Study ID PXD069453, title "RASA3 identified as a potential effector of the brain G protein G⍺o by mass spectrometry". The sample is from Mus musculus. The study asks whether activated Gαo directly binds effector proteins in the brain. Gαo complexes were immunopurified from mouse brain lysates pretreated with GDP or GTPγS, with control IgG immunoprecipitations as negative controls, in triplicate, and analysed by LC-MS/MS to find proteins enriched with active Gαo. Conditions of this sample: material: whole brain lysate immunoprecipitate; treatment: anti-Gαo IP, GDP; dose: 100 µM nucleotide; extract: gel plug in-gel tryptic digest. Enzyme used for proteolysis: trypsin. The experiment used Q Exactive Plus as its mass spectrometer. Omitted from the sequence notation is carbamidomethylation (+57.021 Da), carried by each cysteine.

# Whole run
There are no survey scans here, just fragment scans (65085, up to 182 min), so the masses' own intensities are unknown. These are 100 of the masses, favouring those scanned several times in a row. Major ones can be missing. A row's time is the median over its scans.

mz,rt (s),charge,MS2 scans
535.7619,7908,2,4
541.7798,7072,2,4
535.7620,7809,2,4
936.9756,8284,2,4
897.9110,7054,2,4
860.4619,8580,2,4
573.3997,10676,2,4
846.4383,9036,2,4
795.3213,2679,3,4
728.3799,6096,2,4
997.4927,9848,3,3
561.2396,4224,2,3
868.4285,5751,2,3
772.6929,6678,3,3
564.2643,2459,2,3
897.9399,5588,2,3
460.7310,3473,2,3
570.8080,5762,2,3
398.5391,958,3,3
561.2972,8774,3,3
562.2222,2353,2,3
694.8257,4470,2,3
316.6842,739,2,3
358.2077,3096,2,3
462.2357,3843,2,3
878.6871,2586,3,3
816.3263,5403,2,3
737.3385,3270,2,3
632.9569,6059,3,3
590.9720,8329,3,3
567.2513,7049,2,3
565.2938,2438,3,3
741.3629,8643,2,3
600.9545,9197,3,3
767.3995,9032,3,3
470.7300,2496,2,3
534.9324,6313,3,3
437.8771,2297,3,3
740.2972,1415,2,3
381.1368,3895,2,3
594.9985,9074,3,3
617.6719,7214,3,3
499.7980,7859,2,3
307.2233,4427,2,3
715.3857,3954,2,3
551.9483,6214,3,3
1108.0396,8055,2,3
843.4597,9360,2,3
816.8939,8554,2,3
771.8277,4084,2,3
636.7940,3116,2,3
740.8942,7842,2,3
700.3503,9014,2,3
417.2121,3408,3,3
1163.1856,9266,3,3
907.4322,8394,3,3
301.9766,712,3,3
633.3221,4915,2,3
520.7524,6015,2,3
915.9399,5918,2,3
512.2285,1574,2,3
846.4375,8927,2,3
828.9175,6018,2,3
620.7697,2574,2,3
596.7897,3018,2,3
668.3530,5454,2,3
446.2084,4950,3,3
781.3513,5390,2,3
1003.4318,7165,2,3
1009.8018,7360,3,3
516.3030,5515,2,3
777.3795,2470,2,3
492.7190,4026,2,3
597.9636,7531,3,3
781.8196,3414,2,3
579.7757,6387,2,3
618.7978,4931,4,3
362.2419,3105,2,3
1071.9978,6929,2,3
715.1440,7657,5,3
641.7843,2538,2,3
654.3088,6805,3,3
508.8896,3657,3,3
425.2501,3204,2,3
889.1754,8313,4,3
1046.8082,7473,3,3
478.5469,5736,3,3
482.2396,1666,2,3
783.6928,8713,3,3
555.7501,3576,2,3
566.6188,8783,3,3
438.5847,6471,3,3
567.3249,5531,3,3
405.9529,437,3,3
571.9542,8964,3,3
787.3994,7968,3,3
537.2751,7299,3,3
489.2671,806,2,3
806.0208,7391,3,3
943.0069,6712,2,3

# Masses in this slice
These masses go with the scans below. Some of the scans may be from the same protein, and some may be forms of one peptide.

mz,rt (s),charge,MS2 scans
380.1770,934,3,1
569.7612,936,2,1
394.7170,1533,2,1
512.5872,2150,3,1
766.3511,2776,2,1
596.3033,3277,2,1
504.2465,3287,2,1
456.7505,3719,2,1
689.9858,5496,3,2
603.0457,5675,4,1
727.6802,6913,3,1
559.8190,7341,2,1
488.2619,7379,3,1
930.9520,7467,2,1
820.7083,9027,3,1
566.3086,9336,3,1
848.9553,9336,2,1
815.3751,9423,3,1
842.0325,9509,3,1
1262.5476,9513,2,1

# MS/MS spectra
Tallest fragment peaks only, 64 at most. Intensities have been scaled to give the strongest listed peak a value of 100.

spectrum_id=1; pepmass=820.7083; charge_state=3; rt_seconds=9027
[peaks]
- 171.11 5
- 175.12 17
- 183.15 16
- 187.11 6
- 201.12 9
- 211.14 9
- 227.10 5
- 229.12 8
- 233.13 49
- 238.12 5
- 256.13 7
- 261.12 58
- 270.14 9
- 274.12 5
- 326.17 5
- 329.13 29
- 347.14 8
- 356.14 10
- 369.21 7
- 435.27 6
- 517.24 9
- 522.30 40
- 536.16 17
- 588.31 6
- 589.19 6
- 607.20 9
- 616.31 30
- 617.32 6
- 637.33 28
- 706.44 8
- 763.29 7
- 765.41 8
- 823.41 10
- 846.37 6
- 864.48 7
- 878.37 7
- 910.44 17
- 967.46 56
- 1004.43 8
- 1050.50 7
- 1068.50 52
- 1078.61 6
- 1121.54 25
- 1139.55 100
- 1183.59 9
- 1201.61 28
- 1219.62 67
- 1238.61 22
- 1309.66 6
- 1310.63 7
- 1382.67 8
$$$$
Top hit: VSCLGVTDDGM[+15.9949]AVATGSWDSFLR
Conf.: 0.99
Peak labels: 175.12 -> y1, 435.27 -> y3, 522.30 -> y4, 637.33 -> y5, 823.41 -> y6, 910.44 -> y7, 967.46 -> y8, 1068.50 -> y9, 1139.55 -> y10, 1238.61 -> y11, 1309.66 -> y12, 187.11 -> b2, 347.14 -> b3, 517.24 -> b5, 616.31 -> b6, 1004.43 -> b10, 1050.50 -> y9-H2O, 1121.54 -> y10-H2O, 329.13 -> b3-H2O, 171.11 -> int(LG), 201.12 -> int(VT), 274.12 -> int(CL)

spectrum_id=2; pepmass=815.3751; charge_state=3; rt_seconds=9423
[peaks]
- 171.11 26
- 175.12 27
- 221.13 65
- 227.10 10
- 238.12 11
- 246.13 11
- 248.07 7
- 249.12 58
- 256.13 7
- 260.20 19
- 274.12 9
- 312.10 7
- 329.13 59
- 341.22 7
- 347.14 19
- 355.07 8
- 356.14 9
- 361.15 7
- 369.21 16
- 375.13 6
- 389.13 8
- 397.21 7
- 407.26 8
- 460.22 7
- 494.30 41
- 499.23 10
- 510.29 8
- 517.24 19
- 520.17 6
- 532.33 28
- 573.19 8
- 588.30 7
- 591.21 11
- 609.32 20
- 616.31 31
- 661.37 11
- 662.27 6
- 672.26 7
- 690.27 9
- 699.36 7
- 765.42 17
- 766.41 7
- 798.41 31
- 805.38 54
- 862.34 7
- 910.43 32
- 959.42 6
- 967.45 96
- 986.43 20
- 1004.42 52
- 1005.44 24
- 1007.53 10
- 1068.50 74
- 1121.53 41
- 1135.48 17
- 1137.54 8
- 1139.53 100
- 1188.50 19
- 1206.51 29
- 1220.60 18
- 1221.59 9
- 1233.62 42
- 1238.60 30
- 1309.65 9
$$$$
Against scan 1, this peptide measures about 16.00 Da lighter. The peaks in common include that scan's b10, y1, y7, y8, y9, y10, y11 and y12.
Top hit: VSCLGVTDDGMAVATGSWDSFLR
Conf.: 0.99
Peak labels: 175.12 -> y1, 910.43 -> y7, 967.45 -> y8, 1068.50 -> y9, 1139.53 -> y10, 1238.60 -> y11, 1309.65 -> y12, 347.14 -> b3, 460.22 -> b4, 517.24 -> b5, 616.31 -> b6, 1004.42 -> b10, 1135.48 -> b11, 1206.51 -> b12, 805.38 -> y6-H2O, 1121.53 -> y10-H2O, 1220.60 -> y11-H2O, 1221.59 -> y11-NH3, 329.13 -> b3-H2O, 499.23 -> b5-H2O, 699.36 -> b7-H2O, 986.43 -> b10-H2O, 1188.50 -> b12-H2O, 171.11 -> int(LG), 246.13 -> int(CL-CO), 248.07 -> int(SC), 274.12 -> int(CL), 361.15 -> int(SCL), 375.13 -> int(DGMA), 389.13 -> int(TDDG)

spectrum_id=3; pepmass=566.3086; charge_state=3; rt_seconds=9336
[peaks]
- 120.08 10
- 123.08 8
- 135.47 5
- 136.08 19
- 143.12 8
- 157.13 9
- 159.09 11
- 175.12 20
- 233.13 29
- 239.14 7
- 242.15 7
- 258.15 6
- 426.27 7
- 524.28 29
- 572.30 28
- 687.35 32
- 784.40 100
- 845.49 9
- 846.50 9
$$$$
Top hit: ALQLCTLLPYYSVR
Conf.: 0.90
Peak labels: 175.12 -> y1, 524.28 -> y4, 784.40 -> y6, 426.27 -> b4, 687.35 -> b6, 157.13 -> a2, 242.15 -> int(LQ), 136.08 -> imm(Y)

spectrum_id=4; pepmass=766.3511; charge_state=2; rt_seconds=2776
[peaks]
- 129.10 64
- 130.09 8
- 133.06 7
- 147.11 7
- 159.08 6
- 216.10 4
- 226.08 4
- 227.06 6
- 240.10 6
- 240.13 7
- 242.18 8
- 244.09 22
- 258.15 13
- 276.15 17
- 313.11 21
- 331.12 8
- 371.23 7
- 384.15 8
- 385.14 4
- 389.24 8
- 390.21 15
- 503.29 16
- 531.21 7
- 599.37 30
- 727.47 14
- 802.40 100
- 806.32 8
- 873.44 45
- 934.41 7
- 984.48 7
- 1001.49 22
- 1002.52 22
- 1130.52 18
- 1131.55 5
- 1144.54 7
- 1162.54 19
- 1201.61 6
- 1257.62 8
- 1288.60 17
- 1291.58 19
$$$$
Top hit: DQSAEQAPSDLSQR
Conf.: 0.99
Peak labels: 390.21 -> y3, 503.29 -> y4, 802.40 -> y7, 873.44 -> y8, 1001.49 -> y9, 1130.52 -> y10, 1288.60 -> y12, 244.09 -> b2, 331.12 -> b3, 531.21 -> b5, 984.48 -> y9-NH3, 226.08 -> b2-H2O, 227.06 -> b2-NH3, 313.11 -> b3-H2O, 384.15 -> b4-H2O, 385.14 -> b4-NH3, 216.10 -> a2, 159.08 -> int(SA)

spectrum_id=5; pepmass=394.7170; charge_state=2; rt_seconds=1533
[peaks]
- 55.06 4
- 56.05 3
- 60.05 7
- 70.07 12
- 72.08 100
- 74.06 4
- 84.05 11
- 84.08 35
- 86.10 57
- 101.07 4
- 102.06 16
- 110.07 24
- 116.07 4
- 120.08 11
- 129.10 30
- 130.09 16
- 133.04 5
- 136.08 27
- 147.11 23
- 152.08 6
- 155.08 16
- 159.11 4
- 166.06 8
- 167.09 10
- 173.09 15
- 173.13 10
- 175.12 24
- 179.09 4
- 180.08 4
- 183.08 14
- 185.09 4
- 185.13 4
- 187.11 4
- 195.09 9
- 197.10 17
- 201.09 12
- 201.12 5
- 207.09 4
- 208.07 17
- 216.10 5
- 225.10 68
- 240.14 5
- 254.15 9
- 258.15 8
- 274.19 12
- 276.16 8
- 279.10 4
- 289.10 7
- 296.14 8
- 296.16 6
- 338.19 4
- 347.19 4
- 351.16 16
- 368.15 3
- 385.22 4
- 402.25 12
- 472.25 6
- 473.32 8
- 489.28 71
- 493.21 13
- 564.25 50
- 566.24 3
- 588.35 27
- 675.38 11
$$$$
Top hit: EAVSQVR
Conf.: 0.98
Peak labels: 175.12 -> y1, 274.19 -> y2, 402.25 -> y3, 489.28 -> y4, 588.35 -> y5, 201.09 -> b2, 385.22 -> y3-NH3, 472.25 -> y4-NH3, 183.08 -> b2-H2O, 102.06 -> a1, 173.09 -> a2, 240.14 -> int(AVS-H2O), 258.15 -> int(AVS), 60.05 -> imm(S), 72.08 -> imm(V), 84.05 -> imm(E-H2O), 101.07 -> imm(Q)

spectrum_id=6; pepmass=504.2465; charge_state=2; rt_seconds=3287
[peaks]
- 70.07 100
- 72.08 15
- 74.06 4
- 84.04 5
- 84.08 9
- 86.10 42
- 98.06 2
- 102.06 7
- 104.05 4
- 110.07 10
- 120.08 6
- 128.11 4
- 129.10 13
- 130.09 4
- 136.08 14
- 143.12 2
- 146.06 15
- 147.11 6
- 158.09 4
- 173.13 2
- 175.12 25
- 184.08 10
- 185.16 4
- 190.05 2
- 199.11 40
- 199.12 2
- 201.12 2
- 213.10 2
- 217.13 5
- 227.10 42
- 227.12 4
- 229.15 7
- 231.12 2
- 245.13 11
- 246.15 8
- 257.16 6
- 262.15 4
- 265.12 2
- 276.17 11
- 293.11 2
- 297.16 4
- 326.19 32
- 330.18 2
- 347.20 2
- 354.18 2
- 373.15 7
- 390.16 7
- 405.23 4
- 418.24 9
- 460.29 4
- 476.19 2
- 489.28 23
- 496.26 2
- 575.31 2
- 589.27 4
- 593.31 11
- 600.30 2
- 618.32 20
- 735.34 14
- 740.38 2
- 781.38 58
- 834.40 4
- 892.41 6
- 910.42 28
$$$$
Top hit: PEYEAAATR
Conf.: 0.90
Peak labels: 175.12 -> y1, 276.17 -> y2, 347.20 -> y3, 418.24 -> y4, 489.28 -> y5, 618.32 -> y6, 781.38 -> y7, 910.42 -> y8, 227.10 -> b2, 390.16 -> b3, 158.09 -> y1-NH3, 330.18 -> y3-NH3, 600.30 -> y6-H2O, 892.41 -> y8-H2O, 199.11 -> a2, 265.12 -> int(EY-CO), 293.11 -> int(EY), 70.07 -> imm(P), 74.06 -> imm(T), 84.04 -> imm(E-H2O), 102.06 -> imm(E), 136.08 -> imm(Y)

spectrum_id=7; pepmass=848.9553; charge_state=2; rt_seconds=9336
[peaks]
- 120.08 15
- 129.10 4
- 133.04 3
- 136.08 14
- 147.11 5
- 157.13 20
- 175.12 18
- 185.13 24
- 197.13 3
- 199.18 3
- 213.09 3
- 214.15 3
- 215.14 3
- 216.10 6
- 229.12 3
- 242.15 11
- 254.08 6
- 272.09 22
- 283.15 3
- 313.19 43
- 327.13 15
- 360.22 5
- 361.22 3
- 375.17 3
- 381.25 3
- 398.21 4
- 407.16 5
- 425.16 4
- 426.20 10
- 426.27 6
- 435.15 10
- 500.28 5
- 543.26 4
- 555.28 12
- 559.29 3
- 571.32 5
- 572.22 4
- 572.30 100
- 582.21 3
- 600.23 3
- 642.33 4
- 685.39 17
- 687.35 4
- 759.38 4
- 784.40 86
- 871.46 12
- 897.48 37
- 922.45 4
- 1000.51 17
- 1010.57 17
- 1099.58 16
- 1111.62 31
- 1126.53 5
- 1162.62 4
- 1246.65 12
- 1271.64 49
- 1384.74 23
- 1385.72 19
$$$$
Same neutral mass as scan 3, at another charge and at about the same time. The peaks in common include that scan's b4, b6, y1 and y6.
Top hit: ALQLCTLLPYYSVR
Conf.: 0.99
Peak labels: 175.12 -> y1, 361.22 -> y3, 784.40 -> y6, 897.48 -> y7, 1111.62 -> y9, 1271.64 -> y10, 1384.74 -> y11, 185.13 -> b2, 313.19 -> b3, 426.27 -> b4, 687.35 -> b6, 1010.57 -> b9, 157.13 -> a2, 197.13 -> int(TL-H2O), 214.15 -> int(LQ-CO), 215.14 -> int(TL), 242.15 -> int(LQ), 375.17 -> int(LCT), 133.04 -> imm(C(cam)), 136.08 -> imm(Y)

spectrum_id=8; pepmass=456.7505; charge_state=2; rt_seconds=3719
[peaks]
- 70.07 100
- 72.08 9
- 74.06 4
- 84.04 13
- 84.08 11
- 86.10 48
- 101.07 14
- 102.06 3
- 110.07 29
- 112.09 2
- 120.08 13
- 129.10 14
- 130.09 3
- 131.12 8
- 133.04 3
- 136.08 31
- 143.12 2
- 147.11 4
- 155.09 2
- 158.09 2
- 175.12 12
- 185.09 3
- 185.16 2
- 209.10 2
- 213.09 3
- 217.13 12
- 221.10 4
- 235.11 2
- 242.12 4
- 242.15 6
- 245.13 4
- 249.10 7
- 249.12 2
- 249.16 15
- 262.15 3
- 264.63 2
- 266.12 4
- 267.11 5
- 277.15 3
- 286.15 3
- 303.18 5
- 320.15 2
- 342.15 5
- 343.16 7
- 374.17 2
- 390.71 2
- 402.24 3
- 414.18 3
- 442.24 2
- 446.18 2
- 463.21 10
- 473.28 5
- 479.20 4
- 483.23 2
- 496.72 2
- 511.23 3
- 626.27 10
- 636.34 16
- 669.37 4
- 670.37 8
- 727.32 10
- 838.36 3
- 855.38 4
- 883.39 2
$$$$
Top hit: YIYAVAGR
Conf.: 0.99
Peak labels: 175.12 -> y1, 303.18 -> y3, 402.24 -> y4, 473.28 -> y5, 636.34 -> y6, 277.15 -> b2, 158.09 -> y1-NH3, 286.15 -> y3-NH3, 249.16 -> a2, 242.15 -> int(AVA), 72.08 -> imm(V), 86.10 -> imm(L/I), 112.09 -> imm(R-NH3), 136.08 -> imm(Y)

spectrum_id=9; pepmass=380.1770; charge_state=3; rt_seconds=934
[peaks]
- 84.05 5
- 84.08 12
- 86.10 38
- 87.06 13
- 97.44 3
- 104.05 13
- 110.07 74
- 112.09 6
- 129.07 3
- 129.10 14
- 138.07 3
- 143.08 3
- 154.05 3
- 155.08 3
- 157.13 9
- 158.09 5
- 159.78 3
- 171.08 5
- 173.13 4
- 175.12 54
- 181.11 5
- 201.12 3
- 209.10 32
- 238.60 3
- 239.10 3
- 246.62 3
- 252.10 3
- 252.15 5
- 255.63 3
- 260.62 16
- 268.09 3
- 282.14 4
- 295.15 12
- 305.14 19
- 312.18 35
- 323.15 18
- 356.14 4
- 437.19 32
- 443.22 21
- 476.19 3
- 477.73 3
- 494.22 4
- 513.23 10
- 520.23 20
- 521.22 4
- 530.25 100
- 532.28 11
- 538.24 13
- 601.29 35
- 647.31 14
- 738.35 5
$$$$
Top hit: HANNTASMHR
Conf.: 0.99
Peak labels: 175.12 -> y1, 312.18 -> y2, 443.22 -> y3, 530.25 -> y4, 601.29 -> y5, 209.10 -> b2, 323.15 -> b3, 437.19 -> b4, 538.24 -> b5, 158.09 -> y1-NH3, 513.23 -> y4-NH3, 520.23 -> b5-H2O, 260.62 -> b5-H2O(2+), 181.11 -> a2, 295.15 -> a3, 356.14 -> int(SMH), 87.06 -> imm(N), 104.05 -> imm(M), 110.07 -> imm(H), 112.09 -> imm(R-NH3)

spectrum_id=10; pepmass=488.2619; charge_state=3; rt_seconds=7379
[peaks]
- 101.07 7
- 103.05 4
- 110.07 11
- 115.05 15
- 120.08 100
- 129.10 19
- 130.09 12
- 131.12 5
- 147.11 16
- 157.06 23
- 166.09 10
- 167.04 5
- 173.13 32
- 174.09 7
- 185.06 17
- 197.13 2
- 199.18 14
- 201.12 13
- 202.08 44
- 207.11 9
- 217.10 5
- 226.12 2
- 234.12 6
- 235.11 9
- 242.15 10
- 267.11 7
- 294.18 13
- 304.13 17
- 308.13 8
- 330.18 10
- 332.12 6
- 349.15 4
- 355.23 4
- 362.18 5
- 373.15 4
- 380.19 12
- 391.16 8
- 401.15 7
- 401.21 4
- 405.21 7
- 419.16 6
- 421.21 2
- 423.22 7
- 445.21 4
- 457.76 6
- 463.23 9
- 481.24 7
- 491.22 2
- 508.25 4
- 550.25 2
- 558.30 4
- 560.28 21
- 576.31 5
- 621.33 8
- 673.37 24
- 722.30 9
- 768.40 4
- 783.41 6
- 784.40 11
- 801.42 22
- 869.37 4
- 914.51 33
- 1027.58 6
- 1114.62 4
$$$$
Top hit: SNFSILQLHEFK
Conf.: 0.99
Peak labels: 147.11 -> y1, 294.18 -> y2, 423.22 -> y3, 560.28 -> y4, 673.37 -> y5, 801.42 -> y6, 401.21 -> y6(2+), 914.51 -> y7, 457.76 -> y7(2+), 1027.58 -> y8, 1114.62 -> y9, 202.08 -> b2, 349.15 -> b3, 129.10 -> y1-H2O, 130.09 -> y1-NH3, 405.21 -> y3-H2O, 783.41 -> y6-H2O, 784.40 -> y6-NH3, 185.06 -> b2-NH3, 332.12 -> b3-NH3, 419.16 -> b4-NH3, 174.09 -> a2, 173.13 -> int(SI-CO), 201.12 -> int(SI), 207.11 -> int(FS-CO), 217.10 -> int(FS-H2O), 235.11 -> int(FS), 242.15 -> int(LQ), 267.11 -> int(HE), 355.23 -> int(ILQ), 362.18 -> int(LHE-H2O), 380.19 -> int(LHE), 508.25 -> int(QLHE), 101.07 -> imm(Q), 110.07 -> imm(H), 120.08 -> imm(F)

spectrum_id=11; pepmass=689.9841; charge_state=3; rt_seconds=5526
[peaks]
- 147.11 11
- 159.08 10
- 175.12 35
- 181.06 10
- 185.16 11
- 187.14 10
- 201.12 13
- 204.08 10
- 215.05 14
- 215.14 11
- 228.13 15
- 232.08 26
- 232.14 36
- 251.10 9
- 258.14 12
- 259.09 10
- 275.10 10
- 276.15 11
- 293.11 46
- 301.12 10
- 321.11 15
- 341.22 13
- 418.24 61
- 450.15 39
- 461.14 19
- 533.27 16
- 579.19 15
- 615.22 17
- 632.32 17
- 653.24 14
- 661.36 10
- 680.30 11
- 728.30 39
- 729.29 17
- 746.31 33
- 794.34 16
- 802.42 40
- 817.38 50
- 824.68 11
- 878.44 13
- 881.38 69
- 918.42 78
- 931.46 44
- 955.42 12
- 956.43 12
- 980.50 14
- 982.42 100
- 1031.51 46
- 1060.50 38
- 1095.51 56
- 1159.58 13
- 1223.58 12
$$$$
Top hit: ACNDATLVQITSNM[+15.9949]DSVGR
Conf.: 0.99
Peak labels: 175.12 -> y1, 232.14 -> y2, 418.24 -> y4, 533.27 -> y5, 680.30 -> y6, 794.34 -> y7, 881.38 -> y8, 982.42 -> y9, 1095.51 -> y10, 1223.58 -> y11, 232.08 -> b2, 461.14 -> b4, 746.31 -> b7, 817.38 -> y8-CH4SO, 918.42 -> y9-CH4SO, 1031.51 -> y10-CH4SO, 615.22 -> b6-H2O, 728.30 -> b7-H2O, 729.29 -> b7-NH3, 955.42 -> b9-H2O, 956.43 -> b9-NH3, 204.08 -> a2, 187.14 -> int(TL-CO), 215.14 -> int(TL), 228.13 -> int(VQ), 301.12 -> int(NDA), 341.22 -> int(LVQ)

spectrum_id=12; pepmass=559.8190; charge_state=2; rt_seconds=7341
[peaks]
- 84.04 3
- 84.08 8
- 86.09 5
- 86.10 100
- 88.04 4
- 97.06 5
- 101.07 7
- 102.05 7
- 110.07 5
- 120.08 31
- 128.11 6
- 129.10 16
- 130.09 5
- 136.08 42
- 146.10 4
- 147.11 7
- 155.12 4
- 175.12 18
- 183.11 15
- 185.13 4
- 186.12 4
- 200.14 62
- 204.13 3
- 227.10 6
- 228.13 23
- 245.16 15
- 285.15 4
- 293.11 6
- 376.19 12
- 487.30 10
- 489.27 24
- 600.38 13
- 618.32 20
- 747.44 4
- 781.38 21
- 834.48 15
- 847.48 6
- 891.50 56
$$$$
Top hit: NLGSFLALQR
Conf.: 0.99
Peak labels: 175.12 -> y1, 487.30 -> y4, 600.38 -> y5, 747.44 -> y6, 834.48 -> y7, 891.50 -> y8, 228.13 -> b2, 285.15 -> b3, 200.14 -> a2, 185.13 -> int(LA), 84.04 -> imm(Q-NH3), 86.10 -> imm(L/I), 101.07 -> imm(Q), 120.08 -> imm(F)

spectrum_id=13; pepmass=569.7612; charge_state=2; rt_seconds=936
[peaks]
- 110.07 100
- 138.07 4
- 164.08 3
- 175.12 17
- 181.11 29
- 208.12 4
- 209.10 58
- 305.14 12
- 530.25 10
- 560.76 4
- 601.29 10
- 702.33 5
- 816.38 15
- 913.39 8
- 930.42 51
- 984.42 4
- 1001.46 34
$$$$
Same neutral mass as scan 9, at another charge and at about the same time. The peaks in common include that scan's b2, y1, y4 and y5.
Top hit: HANNTASMHR
Conf.: 0.99
Peak labels: 175.12 -> y1, 530.25 -> y4, 601.29 -> y5, 702.33 -> y6, 816.38 -> y7, 930.42 -> y8, 1001.46 -> y9, 209.10 -> b2, 305.14 -> b6(2+), 913.39 -> y8-NH3, 984.42 -> y9-NH3, 181.11 -> a2, 560.76 -> prec-H2O(2+), 110.07 -> imm(H)

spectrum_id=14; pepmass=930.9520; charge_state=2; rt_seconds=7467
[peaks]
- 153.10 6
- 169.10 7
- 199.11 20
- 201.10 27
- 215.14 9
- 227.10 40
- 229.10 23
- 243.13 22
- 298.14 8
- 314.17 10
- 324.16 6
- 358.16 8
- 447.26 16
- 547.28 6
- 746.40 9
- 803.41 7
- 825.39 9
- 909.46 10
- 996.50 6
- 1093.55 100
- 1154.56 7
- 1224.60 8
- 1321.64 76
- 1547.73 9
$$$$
Top hit: LEAPEPMPSYAQMLQR
Conf.: 0.99
Peak labels: 746.40 -> y6, 909.46 -> y7, 996.50 -> y8, 1093.55 -> y9, 547.28 -> y9(2+), 1321.64 -> y11, 1547.73 -> y13, 243.13 -> b2, 314.17 -> b3, 215.14 -> a2, 169.10 -> int(AP), 199.11 -> int(PE-CO), 201.10 -> int(PM-CO), 227.10 -> int(PE), 229.10 -> int(PM), 298.14 -> int(EAP), 324.16 -> int(PEP)

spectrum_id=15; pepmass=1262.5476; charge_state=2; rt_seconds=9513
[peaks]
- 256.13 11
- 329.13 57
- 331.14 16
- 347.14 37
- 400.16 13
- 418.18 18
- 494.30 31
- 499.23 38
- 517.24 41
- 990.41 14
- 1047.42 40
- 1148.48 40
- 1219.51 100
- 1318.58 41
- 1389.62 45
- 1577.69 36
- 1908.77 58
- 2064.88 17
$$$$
Compared with scan 2, the neutral mass is about 79.98 Da heavier. Shared peaks include that scan's b3 and b5. Shifted by that mass: that scan's y7 to 990.41, y8 to 1047.42, y9 to 1148.48, y10 to 1219.51, y11 to 1318.58.
Top hit: VSCLGVTDDGMAVATGSWDS[+79.9663]FLR
Conf.: 0.80
Next best: VSCLGVTDDGMAVATGS[+79.9663]WDSFLR (0.10)
Peak labels, taking the likeliest candidate: 990.41 -> y7, 1047.42 -> y8, 1148.48 -> y9, 1219.51 -> y10, 1318.58 -> y11, 1389.62 -> y12, 1577.69 -> y14, 1908.77 -> y17, 2064.88 -> y19, 347.14 -> b3, 517.24 -> b5, 329.13 -> b3-H2O, 499.23 -> b5-H2O, 331.14 -> int(CLG), 418.18 -> int(SCLG)

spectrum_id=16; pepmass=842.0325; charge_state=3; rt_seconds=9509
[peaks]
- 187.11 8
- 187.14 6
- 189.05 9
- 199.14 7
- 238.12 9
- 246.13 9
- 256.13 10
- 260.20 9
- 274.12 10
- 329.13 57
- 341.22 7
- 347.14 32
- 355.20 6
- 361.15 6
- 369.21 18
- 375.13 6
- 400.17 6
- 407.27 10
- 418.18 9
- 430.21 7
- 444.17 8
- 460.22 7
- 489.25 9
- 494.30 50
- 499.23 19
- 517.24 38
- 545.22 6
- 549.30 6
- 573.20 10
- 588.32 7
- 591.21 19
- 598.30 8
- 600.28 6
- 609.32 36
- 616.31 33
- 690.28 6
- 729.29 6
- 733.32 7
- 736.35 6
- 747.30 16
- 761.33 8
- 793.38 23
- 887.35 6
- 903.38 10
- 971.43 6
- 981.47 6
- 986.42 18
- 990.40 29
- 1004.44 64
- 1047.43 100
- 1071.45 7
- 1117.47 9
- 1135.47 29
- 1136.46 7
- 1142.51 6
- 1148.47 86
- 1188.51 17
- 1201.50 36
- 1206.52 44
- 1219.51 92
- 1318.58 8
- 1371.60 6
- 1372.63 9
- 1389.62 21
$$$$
Compared with scan 2, this peptide measures about 79.97 Da heavier. Recurring here: that scan's b3, b4, b5, b6, b10, b11 and b12. Shifted by that mass: scan 2's y7 to 990.40, y8 to 1047.43, y9 to 1148.47, y10 to 1219.51, y11 to 1318.58.
Top hit: VSCLGVTDDGMAVATGSWDS[+79.9663]FLR
Conf.: 0.85
Peak labels: 903.38 -> y6, 990.40 -> y7, 1047.43 -> y8, 1148.47 -> y9, 1219.51 -> y10, 1318.58 -> y11, 1389.62 -> y12, 187.11 -> b2, 347.14 -> b3, 460.22 -> b4, 517.24 -> b5, 616.31 -> b6, 1004.44 -> b10, 1135.47 -> b11, 1206.52 -> b12, 1201.50 -> y10-H2O, 1371.60 -> y12-H2O, 329.13 -> b3-H2O, 499.23 -> b5-H2O, 598.30 -> b6-H2O, 986.42 -> b10-H2O, 1117.47 -> b11-H2O, 1188.51 -> b12-H2O, 489.25 -> a5, 588.32 -> a6, 246.13 -> int(CL-CO), 274.12 -> int(CL), 361.15 -> int(SCL), 375.13 -> int(DGMA), 418.18 -> int(SCLG), 430.21 -> int(CLGV)

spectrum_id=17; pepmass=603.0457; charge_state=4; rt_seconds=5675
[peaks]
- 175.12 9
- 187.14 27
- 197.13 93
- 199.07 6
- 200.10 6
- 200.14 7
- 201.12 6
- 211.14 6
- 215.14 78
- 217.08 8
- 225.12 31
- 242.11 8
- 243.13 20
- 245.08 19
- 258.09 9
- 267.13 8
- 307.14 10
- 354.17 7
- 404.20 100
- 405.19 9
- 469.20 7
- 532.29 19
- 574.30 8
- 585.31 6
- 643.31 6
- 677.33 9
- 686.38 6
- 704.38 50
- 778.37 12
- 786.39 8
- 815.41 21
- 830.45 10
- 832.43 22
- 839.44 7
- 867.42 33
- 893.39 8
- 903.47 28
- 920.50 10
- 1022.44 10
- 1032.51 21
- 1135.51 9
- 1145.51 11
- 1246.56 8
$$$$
Top hit: ELEDLREYDTLEAQTAKPCK
Conf.: 0.90
Peak labels: 307.14 -> y2, 404.20 -> y3, 532.29 -> y4, 704.38 -> y6, 832.43 -> y7, 903.47 -> y8, 1032.51 -> y9, 243.13 -> b2, 815.41 -> y7-NH3, 225.12 -> b2-H2O, 354.17 -> b3-H2O, 469.20 -> b4-H2O, 867.42 -> b7-H2O, 1145.51 -> b9-H2O, 1246.56 -> b10-H2O, 215.14 -> a2, 199.07 -> int(DT-H2O), 200.10 -> int(AQ), 200.14 -> int(AK), 217.08 -> int(DT), 245.08 -> int(ED), 258.09 -> int(PC)

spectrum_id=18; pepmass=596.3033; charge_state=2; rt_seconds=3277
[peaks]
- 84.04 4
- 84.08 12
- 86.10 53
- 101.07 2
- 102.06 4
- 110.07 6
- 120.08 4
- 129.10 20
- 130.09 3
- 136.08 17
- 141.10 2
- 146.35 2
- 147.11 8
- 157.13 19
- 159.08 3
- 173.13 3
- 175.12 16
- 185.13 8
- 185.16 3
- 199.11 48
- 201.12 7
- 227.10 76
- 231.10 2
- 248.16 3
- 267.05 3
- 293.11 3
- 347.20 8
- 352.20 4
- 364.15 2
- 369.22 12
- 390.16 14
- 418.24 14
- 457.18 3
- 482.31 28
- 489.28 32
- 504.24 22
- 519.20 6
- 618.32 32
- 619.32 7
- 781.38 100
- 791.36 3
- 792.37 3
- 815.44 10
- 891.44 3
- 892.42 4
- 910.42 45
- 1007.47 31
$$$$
Relative to scan 6, the neutral mass is about 184.11 Da heavier. Recurring here: that scan's y1, y3, y4, y5, y6, y7 and y8.
Top hit: LAPEYEAAATR
Conf.: 0.99
Peak labels: 175.12 -> y1, 347.20 -> y3, 418.24 -> y4, 489.28 -> y5, 618.32 -> y6, 781.38 -> y7, 910.42 -> y8, 1007.47 -> y9, 504.24 -> y9(2+), 185.13 -> b2, 892.42 -> y8-H2O, 157.13 -> a2, 199.11 -> int(PE-CO), 227.10 -> int(PE), 293.11 -> int(EY), 364.15 -> int(YEA), 390.16 -> int(PEY), 84.04 -> imm(E-H2O), 86.10 -> imm(L/I), 102.06 -> imm(E), 136.08 -> imm(Y)

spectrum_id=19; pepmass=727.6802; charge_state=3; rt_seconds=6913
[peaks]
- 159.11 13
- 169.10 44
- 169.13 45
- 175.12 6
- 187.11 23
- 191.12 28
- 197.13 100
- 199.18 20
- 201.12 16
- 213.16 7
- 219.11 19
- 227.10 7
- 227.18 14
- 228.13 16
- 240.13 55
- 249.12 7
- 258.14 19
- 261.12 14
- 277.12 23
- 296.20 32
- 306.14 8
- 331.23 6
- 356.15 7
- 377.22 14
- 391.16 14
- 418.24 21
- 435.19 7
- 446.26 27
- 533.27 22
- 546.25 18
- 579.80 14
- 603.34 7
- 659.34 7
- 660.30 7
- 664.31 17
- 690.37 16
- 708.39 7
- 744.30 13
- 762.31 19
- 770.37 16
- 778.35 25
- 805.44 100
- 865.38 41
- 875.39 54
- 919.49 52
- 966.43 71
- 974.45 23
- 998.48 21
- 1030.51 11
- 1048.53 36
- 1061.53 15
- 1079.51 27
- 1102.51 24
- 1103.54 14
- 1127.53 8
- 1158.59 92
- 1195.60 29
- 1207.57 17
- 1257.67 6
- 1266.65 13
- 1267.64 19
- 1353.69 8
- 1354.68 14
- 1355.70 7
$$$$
Against scan 11, the neutral mass is about 113.09 Da heavier. Shared peaks include scan 11's y1, y4 and y5.
Top hit: KACN[+0.9840]DATLVQITSNMDSVGR
Conf.: 0.80
Peak labels: 175.12 -> y1, 418.24 -> y4, 533.27 -> y5, 664.31 -> y6, 778.35 -> y7, 865.38 -> y8, 966.43 -> y9, 1079.51 -> y10, 1207.57 -> y11, 762.31 -> b7, 875.39 -> b8, 974.45 -> b9, 1102.51 -> b10, 744.30 -> b7-H2O

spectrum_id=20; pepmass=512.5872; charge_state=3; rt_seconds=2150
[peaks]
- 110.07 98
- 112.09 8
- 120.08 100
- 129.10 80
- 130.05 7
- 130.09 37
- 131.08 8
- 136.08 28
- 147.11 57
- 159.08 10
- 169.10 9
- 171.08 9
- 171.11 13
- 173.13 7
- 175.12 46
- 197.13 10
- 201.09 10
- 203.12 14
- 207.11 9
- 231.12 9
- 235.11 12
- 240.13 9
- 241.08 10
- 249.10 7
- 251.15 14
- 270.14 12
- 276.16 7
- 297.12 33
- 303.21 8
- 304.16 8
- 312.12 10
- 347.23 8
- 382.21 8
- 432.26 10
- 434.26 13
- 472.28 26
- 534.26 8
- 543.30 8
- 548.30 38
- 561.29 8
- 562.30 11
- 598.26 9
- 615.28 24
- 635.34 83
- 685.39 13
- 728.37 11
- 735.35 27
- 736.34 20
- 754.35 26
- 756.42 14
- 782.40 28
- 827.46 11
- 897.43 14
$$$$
Top hit: KHNTGTDFSNSSIK
Conf.: 0.99
Peak labels: 147.11 -> y1, 347.23 -> y3, 434.26 -> y4, 548.30 -> y5, 635.34 -> y6, 782.40 -> y7, 897.43 -> y8, 754.35 -> b7, 129.10 -> y1-H2O, 130.09 -> y1-NH3, 736.34 -> b7-H2O, 131.08 -> int(TG-CO), 159.08 -> int(TG), 207.11 -> int(FS-CO), 235.11 -> int(FS), 110.07 -> imm(H), 120.08 -> imm(F)

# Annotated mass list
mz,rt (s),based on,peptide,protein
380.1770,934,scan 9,HANNTASMHR,Cnr1
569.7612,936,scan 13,HANNTASMHR,Cnr1
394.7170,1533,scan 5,EAVSQVR,Vcpip1
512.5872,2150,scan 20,KHNTGTDFSNSSIK,Vcpip1
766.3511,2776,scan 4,DQSAEQAPSDLSQR,Vcpip1
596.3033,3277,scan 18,LAPEYEAAATR,Pdia3
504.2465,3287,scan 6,PEYEAAATR,Pdia3
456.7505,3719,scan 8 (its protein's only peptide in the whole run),YIYAVAGR,Klhl22 (rests on one peptide)
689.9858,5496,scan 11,ACNDATLVQITSNM[+15.9949]DSVGR,Gnb4
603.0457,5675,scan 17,ELEDLREYDTLEAQTAKPCK,Cers1
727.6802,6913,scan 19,KACN[+0.9840]DATLVQITSNMDSVGR (uncertain),"Gnb4, if the peptide is right"
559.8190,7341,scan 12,NLGSFLALQR,Adgrb1
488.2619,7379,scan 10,SNFSILQLHEFK,Vps50
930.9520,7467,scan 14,LEAPEPMPSYAQMLQR,Cers1
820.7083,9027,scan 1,VSCLGVTDDGM[+15.9949]AVATGSWDSFLR,Gnb4
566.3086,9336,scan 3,ALQLCTLLPYYSVR,Dgke
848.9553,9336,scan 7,ALQLCTLLPYYSVR,Dgke
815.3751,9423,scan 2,VSCLGVTDDGMAVATGSWDSFLR,Gnb4
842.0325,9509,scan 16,VSCLGVTDDGMAVATGSWDS[+79.9663]FLR,Gnb4
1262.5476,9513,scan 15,VSCLGVTDDGMAVATGSWDS[+79.9663]FLR (site uncertain),Gnb4

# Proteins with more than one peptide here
- Scans 1, 2, 11, 15 and 16: 2 peptides of Guanine nucleotide-binding protein subunit beta-4 (Gnb4, P29387). These scans cover residues 24-42 and 315-337 of its 340 residues. Scan 19 may belong here too.
- Scans 4, 5 and 20: 3 peptides of Deubiquitinating protein VCPIP1 (Vcpip1, Q8CDG3). These scans cover residues 980-986, 1052-1065 and 1125-1138 of its 1220 residues.
- Scans 6 and 18: 2 peptides of Protein disulfide-isomerase A3 (Pdia3, P27773). These scans cover residues 63-73 of its 505 residues.
- Scans 14 and 17: 2 peptides of Ceramide synthase 1 (Cers1, P27545). These scans cover residues 10-25 and 316-335 of its 350 residues.